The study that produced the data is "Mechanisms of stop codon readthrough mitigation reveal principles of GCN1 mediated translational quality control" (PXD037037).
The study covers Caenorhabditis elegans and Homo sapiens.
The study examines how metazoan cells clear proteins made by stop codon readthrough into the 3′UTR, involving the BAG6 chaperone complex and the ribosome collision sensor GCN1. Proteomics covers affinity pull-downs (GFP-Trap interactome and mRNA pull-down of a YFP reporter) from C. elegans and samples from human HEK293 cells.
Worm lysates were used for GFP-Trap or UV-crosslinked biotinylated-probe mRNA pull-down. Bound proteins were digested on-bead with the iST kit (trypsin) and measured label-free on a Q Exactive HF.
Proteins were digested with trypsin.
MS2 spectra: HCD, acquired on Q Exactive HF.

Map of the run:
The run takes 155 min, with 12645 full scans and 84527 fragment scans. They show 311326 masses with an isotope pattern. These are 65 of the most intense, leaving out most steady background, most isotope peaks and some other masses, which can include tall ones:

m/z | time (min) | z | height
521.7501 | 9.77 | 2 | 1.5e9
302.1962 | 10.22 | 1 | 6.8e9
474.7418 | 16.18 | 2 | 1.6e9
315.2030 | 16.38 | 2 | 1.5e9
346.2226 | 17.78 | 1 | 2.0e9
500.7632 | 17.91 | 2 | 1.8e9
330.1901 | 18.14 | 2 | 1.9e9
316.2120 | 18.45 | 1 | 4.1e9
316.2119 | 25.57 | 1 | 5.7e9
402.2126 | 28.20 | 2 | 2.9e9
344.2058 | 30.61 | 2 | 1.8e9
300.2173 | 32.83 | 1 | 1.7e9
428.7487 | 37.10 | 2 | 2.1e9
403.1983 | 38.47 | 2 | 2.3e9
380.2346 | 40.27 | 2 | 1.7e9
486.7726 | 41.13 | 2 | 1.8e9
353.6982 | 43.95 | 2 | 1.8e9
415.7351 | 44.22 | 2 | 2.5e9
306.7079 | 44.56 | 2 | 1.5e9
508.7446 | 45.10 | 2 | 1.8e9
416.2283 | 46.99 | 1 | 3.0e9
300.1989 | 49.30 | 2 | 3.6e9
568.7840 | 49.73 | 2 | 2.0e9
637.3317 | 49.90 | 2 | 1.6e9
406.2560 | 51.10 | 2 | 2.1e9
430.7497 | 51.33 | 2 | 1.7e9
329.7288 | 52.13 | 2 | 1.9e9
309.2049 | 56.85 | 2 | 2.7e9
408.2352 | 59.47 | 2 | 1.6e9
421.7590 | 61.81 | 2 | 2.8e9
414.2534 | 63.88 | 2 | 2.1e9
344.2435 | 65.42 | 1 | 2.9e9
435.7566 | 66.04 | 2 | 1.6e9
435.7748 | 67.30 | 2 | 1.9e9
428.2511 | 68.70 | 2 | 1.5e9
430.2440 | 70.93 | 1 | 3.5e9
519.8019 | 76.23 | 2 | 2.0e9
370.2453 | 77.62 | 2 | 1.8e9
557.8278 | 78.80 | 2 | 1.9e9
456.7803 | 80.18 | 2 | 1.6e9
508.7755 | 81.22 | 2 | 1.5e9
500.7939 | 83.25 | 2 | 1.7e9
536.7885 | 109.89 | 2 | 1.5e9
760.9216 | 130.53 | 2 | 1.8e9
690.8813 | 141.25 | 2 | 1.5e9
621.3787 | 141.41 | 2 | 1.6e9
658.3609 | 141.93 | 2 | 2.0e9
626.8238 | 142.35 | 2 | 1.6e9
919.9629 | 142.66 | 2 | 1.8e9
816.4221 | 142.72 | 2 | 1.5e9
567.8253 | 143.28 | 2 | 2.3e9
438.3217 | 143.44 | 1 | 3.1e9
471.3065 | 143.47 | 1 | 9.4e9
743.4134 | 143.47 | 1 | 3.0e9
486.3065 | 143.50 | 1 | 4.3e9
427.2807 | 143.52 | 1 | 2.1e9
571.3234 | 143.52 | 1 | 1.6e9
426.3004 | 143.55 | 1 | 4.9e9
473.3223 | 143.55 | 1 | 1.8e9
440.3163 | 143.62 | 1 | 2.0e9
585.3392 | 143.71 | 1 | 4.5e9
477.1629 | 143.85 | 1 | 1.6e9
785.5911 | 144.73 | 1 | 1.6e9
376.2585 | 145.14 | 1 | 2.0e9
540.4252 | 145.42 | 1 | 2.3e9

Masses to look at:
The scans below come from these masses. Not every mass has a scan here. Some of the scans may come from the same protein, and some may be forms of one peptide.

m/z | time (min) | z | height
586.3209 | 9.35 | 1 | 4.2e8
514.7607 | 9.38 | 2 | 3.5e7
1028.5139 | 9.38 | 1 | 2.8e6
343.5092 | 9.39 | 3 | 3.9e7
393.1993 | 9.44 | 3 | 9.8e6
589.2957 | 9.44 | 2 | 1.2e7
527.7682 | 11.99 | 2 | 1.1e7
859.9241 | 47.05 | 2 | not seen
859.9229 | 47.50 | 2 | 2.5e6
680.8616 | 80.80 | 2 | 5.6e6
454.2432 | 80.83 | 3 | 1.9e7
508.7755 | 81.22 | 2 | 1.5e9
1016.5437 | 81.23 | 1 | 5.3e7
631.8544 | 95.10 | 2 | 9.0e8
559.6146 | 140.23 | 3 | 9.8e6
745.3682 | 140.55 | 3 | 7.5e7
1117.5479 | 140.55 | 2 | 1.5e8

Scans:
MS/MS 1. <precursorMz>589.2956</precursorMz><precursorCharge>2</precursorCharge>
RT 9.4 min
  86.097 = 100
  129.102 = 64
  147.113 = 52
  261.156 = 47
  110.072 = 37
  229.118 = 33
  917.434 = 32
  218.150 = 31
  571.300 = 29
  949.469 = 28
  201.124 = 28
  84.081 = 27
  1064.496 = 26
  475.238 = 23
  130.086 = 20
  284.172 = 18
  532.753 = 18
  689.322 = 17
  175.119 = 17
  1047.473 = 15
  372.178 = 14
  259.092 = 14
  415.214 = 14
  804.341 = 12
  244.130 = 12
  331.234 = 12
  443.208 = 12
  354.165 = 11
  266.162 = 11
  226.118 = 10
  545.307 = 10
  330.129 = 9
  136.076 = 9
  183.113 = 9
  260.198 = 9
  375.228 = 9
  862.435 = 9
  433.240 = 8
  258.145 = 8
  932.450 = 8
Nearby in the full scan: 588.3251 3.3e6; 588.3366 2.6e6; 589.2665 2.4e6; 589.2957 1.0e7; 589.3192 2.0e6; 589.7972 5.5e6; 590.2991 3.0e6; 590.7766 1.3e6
Peptide call: IDSTTRAGDNK (0.99)
Source protein: Probable voltage-dependent anion-selective channel (vdac-1, Q21752)
Annotated peaks: {"y1": 147.11, "y2": 261.16, "y8": 862.44, "y9": 949.47, "y9++": 475.24, "y10": 1064.50, "y10++": 532.75, "b2": 229.12, "b9": 917.43, "y1-H2O": 129.10, "y1-NH3": 130.09, "y2-NH3": 244.13, "y9-NH3": 932.45, "y10-NH3": 1047.47, "a2": 201.12, "imm(K-NH3)": 84.08, "imm(L/I)": 86.10}

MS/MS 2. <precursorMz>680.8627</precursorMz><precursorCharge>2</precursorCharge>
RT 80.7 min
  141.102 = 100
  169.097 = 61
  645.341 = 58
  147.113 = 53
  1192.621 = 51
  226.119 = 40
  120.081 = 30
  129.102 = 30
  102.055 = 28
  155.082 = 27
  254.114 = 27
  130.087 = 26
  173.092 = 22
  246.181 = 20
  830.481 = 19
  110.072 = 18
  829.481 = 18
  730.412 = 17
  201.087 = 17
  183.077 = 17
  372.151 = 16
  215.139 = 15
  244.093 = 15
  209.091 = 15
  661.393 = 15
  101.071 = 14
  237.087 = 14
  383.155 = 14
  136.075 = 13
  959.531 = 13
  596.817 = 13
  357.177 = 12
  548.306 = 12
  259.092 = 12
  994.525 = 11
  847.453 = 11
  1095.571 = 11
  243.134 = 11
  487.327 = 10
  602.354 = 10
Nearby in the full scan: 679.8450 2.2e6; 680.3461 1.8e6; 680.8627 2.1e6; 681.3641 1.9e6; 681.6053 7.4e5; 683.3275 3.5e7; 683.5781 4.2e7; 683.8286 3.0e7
Peptide call: APPTFADLGK(cm)SAK (0.70); or something else (0.30)
Source protein: Probable voltage-dependent anion-selective channel (vdac-1, Q21752), if the peptide is right
Annotated peaks: {"y1": 147.11, "y5": 548.31, "y6": 661.39, "y8": 847.45, "y9": 994.53, "y10": 1095.57, "y11": 1192.62, "y11++": 596.82, "y12++": 645.34, "b2": 169.10, "y1-H2O": 129.10, "y1-NH3": 130.09, "a2": 141.10, "internal-ADLG": 357.18, "imm(F)": 120.08}

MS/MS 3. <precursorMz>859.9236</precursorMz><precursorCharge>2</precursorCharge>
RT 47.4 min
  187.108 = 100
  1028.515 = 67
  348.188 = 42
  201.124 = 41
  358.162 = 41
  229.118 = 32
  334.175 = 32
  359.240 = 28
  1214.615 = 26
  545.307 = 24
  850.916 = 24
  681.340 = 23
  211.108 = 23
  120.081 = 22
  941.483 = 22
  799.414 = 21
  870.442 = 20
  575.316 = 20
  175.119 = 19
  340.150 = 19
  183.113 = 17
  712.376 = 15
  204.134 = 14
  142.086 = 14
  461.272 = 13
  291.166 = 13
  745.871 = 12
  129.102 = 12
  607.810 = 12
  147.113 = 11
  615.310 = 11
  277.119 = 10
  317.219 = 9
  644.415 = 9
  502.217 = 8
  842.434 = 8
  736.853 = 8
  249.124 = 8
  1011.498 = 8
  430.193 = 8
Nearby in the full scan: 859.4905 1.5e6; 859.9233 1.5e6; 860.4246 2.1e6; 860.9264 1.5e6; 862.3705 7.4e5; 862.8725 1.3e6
Peptide call: EVEFK(cm)SAASHNIGSGK (0.75); or something else (0.25)
Source protein: Probable voltage-dependent anion-selective channel (vdac-1, Q21752), if the peptide is right
Annotated peaks: {"y1": 147.11, "y2": 204.13, "y3": 291.17, "y4": 348.19, "y5": 461.27, "y6": 575.32, "y7": 712.38, "y8": 799.41, "y9": 870.44, "y10": 941.48, "y11": 1028.52, "y12": 1214.62, "y12++": 607.81, "y13++": 681.34, "y14++": 745.87, "b2": 229.12, "b3": 358.16, "y1-H2O": 129.10, "y2-NH3": 187.11, "y14-H2O++": 736.85, "b2-H2O": 211.11, "b3-H2O": 340.15, "a2": 201.12, "precursor-H2O++": 850.92, "internal-EF-CO": 249.12, "internal-EF": 277.12, "internal-FK(cm)": 334.18, "imm(F)": 120.08}

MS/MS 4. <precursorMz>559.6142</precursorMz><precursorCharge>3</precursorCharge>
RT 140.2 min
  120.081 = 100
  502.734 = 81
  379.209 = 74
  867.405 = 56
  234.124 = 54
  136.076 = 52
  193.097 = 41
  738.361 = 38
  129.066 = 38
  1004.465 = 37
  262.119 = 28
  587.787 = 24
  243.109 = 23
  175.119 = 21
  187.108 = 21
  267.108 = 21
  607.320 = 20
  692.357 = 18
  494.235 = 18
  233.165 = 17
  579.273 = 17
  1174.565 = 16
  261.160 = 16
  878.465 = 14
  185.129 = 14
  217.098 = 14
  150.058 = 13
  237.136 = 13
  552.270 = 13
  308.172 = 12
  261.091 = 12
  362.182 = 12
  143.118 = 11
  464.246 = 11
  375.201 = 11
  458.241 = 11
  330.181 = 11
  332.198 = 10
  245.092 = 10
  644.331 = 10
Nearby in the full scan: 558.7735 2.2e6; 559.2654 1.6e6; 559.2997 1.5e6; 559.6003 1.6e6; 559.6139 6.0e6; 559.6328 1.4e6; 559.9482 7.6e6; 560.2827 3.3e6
Peptide call: GYNFGFLK(cm)IDSTTR (0.40); or something else (0.60)
Source protein: Probable voltage-dependent anion-selective channel (vdac-1, Q21752), if the peptide is right
Annotated peaks: {"y1": 175.12, "y4": 464.25, "y5": 579.27, "y6": 692.36, "y7": 878.47, "a2": 193.10, "imm(F)": 120.08, "imm(Y)": 136.08}

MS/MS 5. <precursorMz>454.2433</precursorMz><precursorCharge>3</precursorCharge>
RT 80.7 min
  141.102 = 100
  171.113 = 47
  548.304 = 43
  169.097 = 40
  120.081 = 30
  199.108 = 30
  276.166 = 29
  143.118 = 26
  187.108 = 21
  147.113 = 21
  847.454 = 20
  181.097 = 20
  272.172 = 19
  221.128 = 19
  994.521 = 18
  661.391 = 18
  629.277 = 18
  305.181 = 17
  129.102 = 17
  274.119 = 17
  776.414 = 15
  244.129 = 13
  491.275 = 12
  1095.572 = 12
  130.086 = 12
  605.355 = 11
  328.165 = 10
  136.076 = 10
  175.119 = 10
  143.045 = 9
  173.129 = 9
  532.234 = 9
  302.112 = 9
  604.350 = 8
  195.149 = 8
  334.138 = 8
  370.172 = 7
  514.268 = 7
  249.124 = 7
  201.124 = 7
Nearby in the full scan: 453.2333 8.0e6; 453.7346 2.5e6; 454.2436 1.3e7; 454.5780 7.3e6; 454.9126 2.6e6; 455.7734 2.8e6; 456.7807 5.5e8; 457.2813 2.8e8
Peptide call: APPTFADLGK(cm)SAK (0.75); or something else (0.25)
Source protein: Probable voltage-dependent anion-selective channel (vdac-1, Q21752), if the peptide is right
Annotated peaks: {"y1": 147.11, "y3": 305.18, "y5": 548.30, "y6": 661.39, "y7": 776.41, "y8": 847.45, "y9": 994.52, "y10": 1095.57, "b2": 169.10, "b5": 514.27, "y1-H2O": 129.10, "y1-NH3": 130.09, "y2-NH3": 201.12, "a2": 141.10, "internal-LG-CO": 143.12, "internal-LG": 171.11, "internal-PT-H2O": 181.10, "internal-PT": 199.11, "internal-TF-CO": 221.13, "internal-GK(cm)": 244.13, "internal-TF": 249.12, "internal-FAD": 334.14, "imm(F)": 120.08}

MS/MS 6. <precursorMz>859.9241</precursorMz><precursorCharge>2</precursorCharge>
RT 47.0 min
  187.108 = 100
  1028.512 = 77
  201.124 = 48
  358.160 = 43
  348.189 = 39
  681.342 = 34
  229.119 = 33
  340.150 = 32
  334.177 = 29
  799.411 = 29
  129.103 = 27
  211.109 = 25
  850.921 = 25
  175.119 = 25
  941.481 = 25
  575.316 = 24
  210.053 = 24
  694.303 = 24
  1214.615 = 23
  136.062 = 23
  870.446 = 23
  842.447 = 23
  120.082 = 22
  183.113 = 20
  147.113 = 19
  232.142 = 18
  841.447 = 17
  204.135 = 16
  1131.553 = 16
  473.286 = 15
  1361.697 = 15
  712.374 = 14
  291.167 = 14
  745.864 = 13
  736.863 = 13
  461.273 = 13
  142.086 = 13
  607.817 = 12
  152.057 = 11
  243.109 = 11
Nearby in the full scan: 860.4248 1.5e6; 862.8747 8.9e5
Peptide call: EVEFK(cm)SAASHNIGSGK (0.75); or something else (0.25)
Source protein: Probable voltage-dependent anion-selective channel (vdac-1, Q21752), if the peptide is right
Annotated peaks: {"y1": 147.11, "y2": 204.14, "y3": 291.17, "y4": 348.19, "y5": 461.27, "y6": 575.32, "y7": 712.37, "y8": 799.41, "y9": 870.45, "y10": 941.48, "y11": 1028.51, "y12": 1214.62, "y12++": 607.82, "y13": 1361.70, "y13++": 681.34, "y14++": 745.86, "b2": 229.12, "b3": 358.16, "y1-H2O": 129.10, "y2-NH3": 187.11, "y14-H2O++": 736.86, "b2-H2O": 211.11, "b3-H2O": 340.15, "a2": 201.12, "precursor-H2O++": 850.92, "internal-FK(cm)": 334.18, "imm(F)": 120.08}

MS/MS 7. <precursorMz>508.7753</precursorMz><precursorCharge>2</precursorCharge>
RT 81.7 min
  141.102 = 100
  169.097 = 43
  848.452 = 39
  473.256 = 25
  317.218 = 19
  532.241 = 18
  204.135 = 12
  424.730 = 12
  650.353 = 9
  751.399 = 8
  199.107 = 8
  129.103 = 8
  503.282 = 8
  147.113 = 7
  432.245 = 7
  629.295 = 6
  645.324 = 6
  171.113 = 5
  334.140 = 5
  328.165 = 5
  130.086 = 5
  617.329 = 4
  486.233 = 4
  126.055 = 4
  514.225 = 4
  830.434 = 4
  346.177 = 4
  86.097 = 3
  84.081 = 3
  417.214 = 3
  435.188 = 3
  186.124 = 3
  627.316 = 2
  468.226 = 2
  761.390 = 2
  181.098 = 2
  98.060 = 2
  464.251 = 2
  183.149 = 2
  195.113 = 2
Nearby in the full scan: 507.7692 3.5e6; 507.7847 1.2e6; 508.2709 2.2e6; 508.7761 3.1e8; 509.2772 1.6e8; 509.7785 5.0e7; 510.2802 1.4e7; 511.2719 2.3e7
Peptide call: APPTFADLGK (0.99)
Source protein: Probable voltage-dependent anion-selective channel (vdac-1, Q21752)
Annotated peaks: {"y1": 147.11, "y2": 204.14, "y3": 317.22, "y4": 432.25, "y5": 503.28, "y6": 650.35, "y7": 751.40, "y8": 848.45, "y8++": 424.73, "y9++": 473.26, "b2": 169.10, "y1-H2O": 129.10, "y1-NH3": 130.09, "y2-H2O": 186.12, "y8-H2O": 830.43, "y9-H2O++": 464.25, "a2": 141.10, "internal-LG": 171.11, "internal-PT-H2O": 181.10, "internal-PP": 195.11, "internal-PT": 199.11, "internal-PTF-H2O": 328.17, "internal-FAD": 334.14, "internal-PTF": 346.18, "internal-PTFA": 417.21, "internal-TFAD": 435.19, "internal-PTFAD": 532.24, "internal-PPTFAD": 629.30, "internal-PTFADL": 645.32, "imm(K-NH3)": 84.08, "imm(L/I)": 86.10}

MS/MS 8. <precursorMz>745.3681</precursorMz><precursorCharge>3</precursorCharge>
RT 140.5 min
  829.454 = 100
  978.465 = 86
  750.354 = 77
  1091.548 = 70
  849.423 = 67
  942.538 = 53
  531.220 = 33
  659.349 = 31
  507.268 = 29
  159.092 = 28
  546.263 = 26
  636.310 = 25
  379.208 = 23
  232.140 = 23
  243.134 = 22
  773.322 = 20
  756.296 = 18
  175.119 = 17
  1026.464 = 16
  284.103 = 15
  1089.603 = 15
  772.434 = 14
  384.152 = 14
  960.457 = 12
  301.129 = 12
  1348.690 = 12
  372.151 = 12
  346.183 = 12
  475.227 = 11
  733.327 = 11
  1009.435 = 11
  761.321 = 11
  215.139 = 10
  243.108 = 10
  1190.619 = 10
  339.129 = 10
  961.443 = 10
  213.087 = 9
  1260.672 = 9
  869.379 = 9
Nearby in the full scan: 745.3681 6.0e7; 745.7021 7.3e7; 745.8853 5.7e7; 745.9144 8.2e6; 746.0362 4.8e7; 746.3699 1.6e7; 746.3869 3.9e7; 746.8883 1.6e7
Peptide call: WNTENQLGTVIEVNEQFGR (0.99)
Source protein: Probable voltage-dependent anion-selective channel (vdac-1, Q21752)
Annotated peaks: {"y1": 175.12, "y2": 232.14, "y3": 379.21, "y4": 507.27, "y5": 636.31, "y6": 750.35, "y7": 849.42, "y8": 978.47, "y9": 1091.55, "y10": 1190.62, "y12": 1348.69, "b2": 301.13, "b4": 531.22, "b6": 773.32, "y6-NH3": 733.33, "y8-H2O": 960.46, "y8-NH3": 961.44, "b2-NH3": 284.10, "b6-NH3": 756.30, "b7-NH3": 869.38, "b9-H2O": 1026.46, "internal-IE-CO": 215.14, "internal-NQ": 243.11, "internal-IE": 243.13, "internal-ENQ": 372.15, "imm(W)": 159.09}
Looks chimeric with: ETGNFLGLLAENGR, charge 2, m/z 745.89; its peaks: y3 346.18, y4 475.23, y5 546.26, y6 659.35, y7 772.43, y8 829.45, y9 942.54, y10 1089.60, y12 1260.67

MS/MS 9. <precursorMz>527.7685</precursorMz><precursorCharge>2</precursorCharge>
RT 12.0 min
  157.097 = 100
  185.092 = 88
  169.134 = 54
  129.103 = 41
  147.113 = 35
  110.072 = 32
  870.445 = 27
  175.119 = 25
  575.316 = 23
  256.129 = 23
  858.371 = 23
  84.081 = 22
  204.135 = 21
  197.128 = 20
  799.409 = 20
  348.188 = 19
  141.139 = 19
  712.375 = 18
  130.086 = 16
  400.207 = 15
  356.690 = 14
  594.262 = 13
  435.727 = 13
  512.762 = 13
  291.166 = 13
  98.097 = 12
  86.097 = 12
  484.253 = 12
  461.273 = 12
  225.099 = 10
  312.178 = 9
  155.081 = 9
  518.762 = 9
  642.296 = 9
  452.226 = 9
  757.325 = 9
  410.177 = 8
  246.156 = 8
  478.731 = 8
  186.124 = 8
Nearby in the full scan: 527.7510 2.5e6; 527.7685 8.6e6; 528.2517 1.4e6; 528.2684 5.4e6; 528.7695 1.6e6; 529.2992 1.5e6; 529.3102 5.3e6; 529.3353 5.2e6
Peptide call: (+26)-SAASHNIGSGK (0.80); or something else (0.20)
Source protein: Probable voltage-dependent anion-selective channel (vdac-1, Q21752), if the peptide is right
Annotated peaks: {"y1": 147.11, "y2": 204.14, "y3": 291.17, "y4": 348.19, "y5": 461.27, "y6": 575.32, "y7": 712.38, "y7++": 356.69, "y8": 799.41, "y8++": 400.21, "y9": 870.45, "y9++": 435.73, "b2": 185.09, "b3": 256.13, "b6": 594.26, "y1-H2O": 129.10, "y1-NH3": 130.09, "y2-H2O": 186.12, "a2": 157.10, "precursor-H2O++": 518.76, "internal-SH": 225.10, "internal-ASHN": 410.18, "internal-SHNI": 452.23, "imm(K-NH3)": 84.08, "imm(L/I)": 86.10, "imm(H)": 110.07}

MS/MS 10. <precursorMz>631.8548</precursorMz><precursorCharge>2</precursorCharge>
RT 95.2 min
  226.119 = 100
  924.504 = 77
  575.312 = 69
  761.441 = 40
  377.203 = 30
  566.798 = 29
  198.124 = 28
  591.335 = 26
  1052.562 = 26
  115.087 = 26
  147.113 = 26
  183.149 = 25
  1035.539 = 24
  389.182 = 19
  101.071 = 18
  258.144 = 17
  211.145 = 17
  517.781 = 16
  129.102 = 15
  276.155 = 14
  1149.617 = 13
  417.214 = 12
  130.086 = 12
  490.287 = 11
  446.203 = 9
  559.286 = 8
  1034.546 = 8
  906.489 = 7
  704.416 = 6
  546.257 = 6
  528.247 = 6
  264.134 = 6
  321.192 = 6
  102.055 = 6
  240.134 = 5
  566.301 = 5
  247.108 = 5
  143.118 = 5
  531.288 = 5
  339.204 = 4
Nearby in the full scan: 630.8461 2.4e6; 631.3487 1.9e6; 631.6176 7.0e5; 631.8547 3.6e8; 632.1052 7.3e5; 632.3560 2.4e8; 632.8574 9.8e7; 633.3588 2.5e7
Peptide call: IPQYGITLTEK (0.99)
Source protein: Probable voltage-dependent anion-selective channel (vdac-1, Q21752)
Annotated peaks: {"y1": 147.11, "y2": 276.16, "y3": 377.20, "y4": 490.29, "y5": 591.34, "y6": 704.42, "y7": 761.44, "y8": 924.50, "y9": 1052.56, "y10": 1149.62, "y10++": 575.31, "b2": 211.15, "b3": 339.20, "b5": 559.29, "y1-H2O": 129.10, "y1-NH3": 130.09, "y2-H2O": 258.14, "y8-H2O": 906.49, "y9-H2O": 1034.55, "y9-NH3": 1035.54, "y9-H2O++": 517.78, "y10-H2O++": 566.30, "y10-NH3++": 566.80, "b3-H2O": 321.19, "a2": 183.15, "internal-PQ-CO": 198.12, "internal-PQ": 226.12, "internal-PQY": 389.18, "internal-PQYG": 446.20, "imm(Q)": 101.07, "imm(E)": 102.06}

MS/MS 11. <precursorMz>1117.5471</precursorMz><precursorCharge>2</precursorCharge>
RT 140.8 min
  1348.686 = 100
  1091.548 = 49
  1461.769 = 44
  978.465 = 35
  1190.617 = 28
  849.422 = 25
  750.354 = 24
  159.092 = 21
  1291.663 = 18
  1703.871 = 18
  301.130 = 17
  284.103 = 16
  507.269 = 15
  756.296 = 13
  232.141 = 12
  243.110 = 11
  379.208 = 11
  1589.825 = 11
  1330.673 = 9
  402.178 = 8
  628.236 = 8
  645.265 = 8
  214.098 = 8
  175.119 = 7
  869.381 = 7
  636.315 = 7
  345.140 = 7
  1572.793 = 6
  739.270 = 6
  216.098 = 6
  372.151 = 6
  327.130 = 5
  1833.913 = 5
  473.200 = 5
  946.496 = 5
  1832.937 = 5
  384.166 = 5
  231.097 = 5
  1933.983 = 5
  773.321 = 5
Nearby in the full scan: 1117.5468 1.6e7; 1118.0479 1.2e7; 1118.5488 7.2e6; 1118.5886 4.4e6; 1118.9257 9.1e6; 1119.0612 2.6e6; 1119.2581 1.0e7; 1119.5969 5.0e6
The same neutral mass as scan 8, at another charge and at about the same time. Recurring here: that scan's y4, y5, y6, y7, y8, y9, y10 and y12.
Peptide call: WNTENQLGTVIEVNEQFGR (0.99)
Source protein: Probable voltage-dependent anion-selective channel (vdac-1, Q21752)
Annotated peaks: {"y1": 175.12, "y2": 232.14, "y3": 379.21, "y4": 507.27, "y5": 636.32, "y6": 750.35, "y7": 849.42, "y8": 978.47, "y9": 1091.55, "y10": 1190.62, "y11": 1291.66, "y12": 1348.69, "y13": 1461.77, "y14": 1589.83, "y15": 1703.87, "b2": 301.13, "b3": 402.18, "b5": 645.27, "b6": 773.32, "y12-H2O": 1330.67, "y14-NH3": 1572.79, "b2-NH3": 284.10, "b3-H2O": 384.17, "b5-NH3": 628.24, "b6-NH3": 756.30, "b7-NH3": 869.38, "internal-NT": 216.10, "internal-TE": 231.10, "internal-NQ": 243.11, "internal-NTE-H2O": 327.13, "internal-NTE": 345.14, "internal-ENQ": 372.15, "internal-TENQ": 473.20, "imm(W)": 159.09}

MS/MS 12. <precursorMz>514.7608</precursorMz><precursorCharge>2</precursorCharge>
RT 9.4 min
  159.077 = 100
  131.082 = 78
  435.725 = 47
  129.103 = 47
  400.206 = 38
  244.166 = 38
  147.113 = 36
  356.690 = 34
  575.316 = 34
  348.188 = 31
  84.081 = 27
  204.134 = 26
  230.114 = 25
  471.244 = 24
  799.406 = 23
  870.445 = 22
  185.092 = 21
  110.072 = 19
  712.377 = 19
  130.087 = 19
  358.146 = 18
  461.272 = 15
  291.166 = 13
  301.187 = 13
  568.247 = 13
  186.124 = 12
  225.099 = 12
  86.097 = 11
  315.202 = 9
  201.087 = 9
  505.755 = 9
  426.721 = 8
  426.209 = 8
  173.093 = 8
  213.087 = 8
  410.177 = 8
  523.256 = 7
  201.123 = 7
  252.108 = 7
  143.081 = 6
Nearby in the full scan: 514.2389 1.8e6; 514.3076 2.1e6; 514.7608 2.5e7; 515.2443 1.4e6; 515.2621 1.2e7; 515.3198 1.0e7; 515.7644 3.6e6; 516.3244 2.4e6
Peptide call: SAASHNIGSGK (0.99)
Source protein: Probable voltage-dependent anion-selective channel (vdac-1, Q21752)
Annotated peaks: {"y1": 147.11, "y2": 204.13, "y3": 291.17, "y4": 348.19, "y5": 461.27, "y6": 575.32, "y7": 712.38, "y7++": 356.69, "y8": 799.41, "y8++": 400.21, "y9": 870.45, "y9++": 435.73, "y10++": 471.24, "b2": 159.08, "b3": 230.11, "b6": 568.25, "y1-H2O": 129.10, "y1-NH3": 130.09, "y2-H2O": 186.12, "y9-H2O++": 426.72, "a2": 131.08, "precursor-H2O++": 505.76, "internal-AA": 143.08, "internal-SH": 225.10, "internal-HN": 252.11, "internal-ASHN": 410.18, "imm(K-NH3)": 84.08, "imm(L/I)": 86.10, "imm(H)": 110.07}

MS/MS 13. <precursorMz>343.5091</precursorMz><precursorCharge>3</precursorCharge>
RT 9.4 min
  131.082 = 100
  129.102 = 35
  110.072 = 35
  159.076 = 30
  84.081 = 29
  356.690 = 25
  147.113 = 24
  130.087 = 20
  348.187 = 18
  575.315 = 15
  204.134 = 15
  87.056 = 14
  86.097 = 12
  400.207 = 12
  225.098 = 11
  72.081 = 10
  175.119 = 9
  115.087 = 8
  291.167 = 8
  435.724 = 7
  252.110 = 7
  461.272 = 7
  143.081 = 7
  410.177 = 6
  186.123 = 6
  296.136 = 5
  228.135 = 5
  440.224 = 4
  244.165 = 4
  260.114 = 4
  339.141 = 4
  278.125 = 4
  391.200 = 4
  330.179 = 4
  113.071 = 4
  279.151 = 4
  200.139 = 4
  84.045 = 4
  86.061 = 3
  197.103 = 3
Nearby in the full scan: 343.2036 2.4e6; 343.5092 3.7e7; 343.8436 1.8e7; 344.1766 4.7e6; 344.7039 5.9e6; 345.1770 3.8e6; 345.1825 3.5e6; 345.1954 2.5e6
Same neutral mass as scan 12, in a different charge state and at about the same time. Recurring here: scan 12's y2, y3, y4, y5, y6, y7++, y8++ and y9++.
Peptide call: SAASHNIGSGK (0.99)
Source protein: Probable voltage-dependent anion-selective channel (vdac-1, Q21752)
Annotated peaks: {"y1": 147.11, "y2": 204.13, "y3": 291.17, "y4": 348.19, "y5": 461.27, "y6": 575.32, "y7++": 356.69, "y8++": 400.21, "y9++": 435.72, "b2": 159.08, "y1-H2O": 129.10, "y1-NH3": 130.09, "y2-H2O": 186.12, "y4-H2O": 330.18, "y8-H2O++": 391.20, "a2": 131.08, "internal-AA-CO": 115.09, "internal-AA": 143.08, "internal-SH-CO": 197.10, "internal-NI-CO": 200.14, "internal-SH": 225.10, "internal-NI": 228.14, "internal-HN": 252.11, "internal-ASH-H2O": 278.13, "internal-ASH": 296.14, "internal-SHN": 339.14, "internal-ASHN": 410.18, "imm(K-NH3)": 84.08, "imm(L/I)": 86.10, "imm(N)": 87.06, "imm(H)": 110.07}

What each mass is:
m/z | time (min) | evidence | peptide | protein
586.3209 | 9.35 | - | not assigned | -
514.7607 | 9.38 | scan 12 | SAASHNIGSGK | vdac-1
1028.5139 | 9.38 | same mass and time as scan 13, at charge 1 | SAASHNIGSGK | vdac-1
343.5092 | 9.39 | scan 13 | SAASHNIGSGK | vdac-1
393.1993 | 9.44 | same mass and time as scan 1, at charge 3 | IDSTTRAGDNK | vdac-1
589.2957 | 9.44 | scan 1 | IDSTTRAGDNK | vdac-1
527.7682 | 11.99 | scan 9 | (+26)-SAASHNIGSGK (uncertain) | vdac-1, if the peptide is right
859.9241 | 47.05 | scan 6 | EVEFK(cm)SAASHNIGSGK (uncertain) | vdac-1, if the peptide is right
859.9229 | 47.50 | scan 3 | EVEFK(cm)SAASHNIGSGK (uncertain) | vdac-1, if the peptide is right
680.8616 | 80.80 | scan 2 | APPTFADLGK(cm)SAK (uncertain) | vdac-1, if the peptide is right
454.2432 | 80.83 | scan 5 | APPTFADLGK(cm)SAK (uncertain) | vdac-1, if the peptide is right
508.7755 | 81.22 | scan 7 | APPTFADLGK | vdac-1
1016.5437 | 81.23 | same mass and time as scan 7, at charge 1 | APPTFADLGK | vdac-1
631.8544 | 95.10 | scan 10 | IPQYGITLTEK | vdac-1
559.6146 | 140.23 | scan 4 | GYNFGFLK(cm)IDSTTR (only a guess) | vdac-1, if the peptide is right
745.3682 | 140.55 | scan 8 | WNTENQLGTVIEVNEQFGR | vdac-1
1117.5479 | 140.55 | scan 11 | WNTENQLGTVIEVNEQFGR | vdac-1

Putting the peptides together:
- Scans 1, 7, 8, 10, 11, 12 and 13: 5 peptides of Probable voltage-dependent anion-selective channel (vdac-1, Q21752). These scans cover residues 2-11, 28-38, 44-54 and 65-94 of its 283 residues. Scans 2, 3, 4, 5, 6 and 9 may belong here too.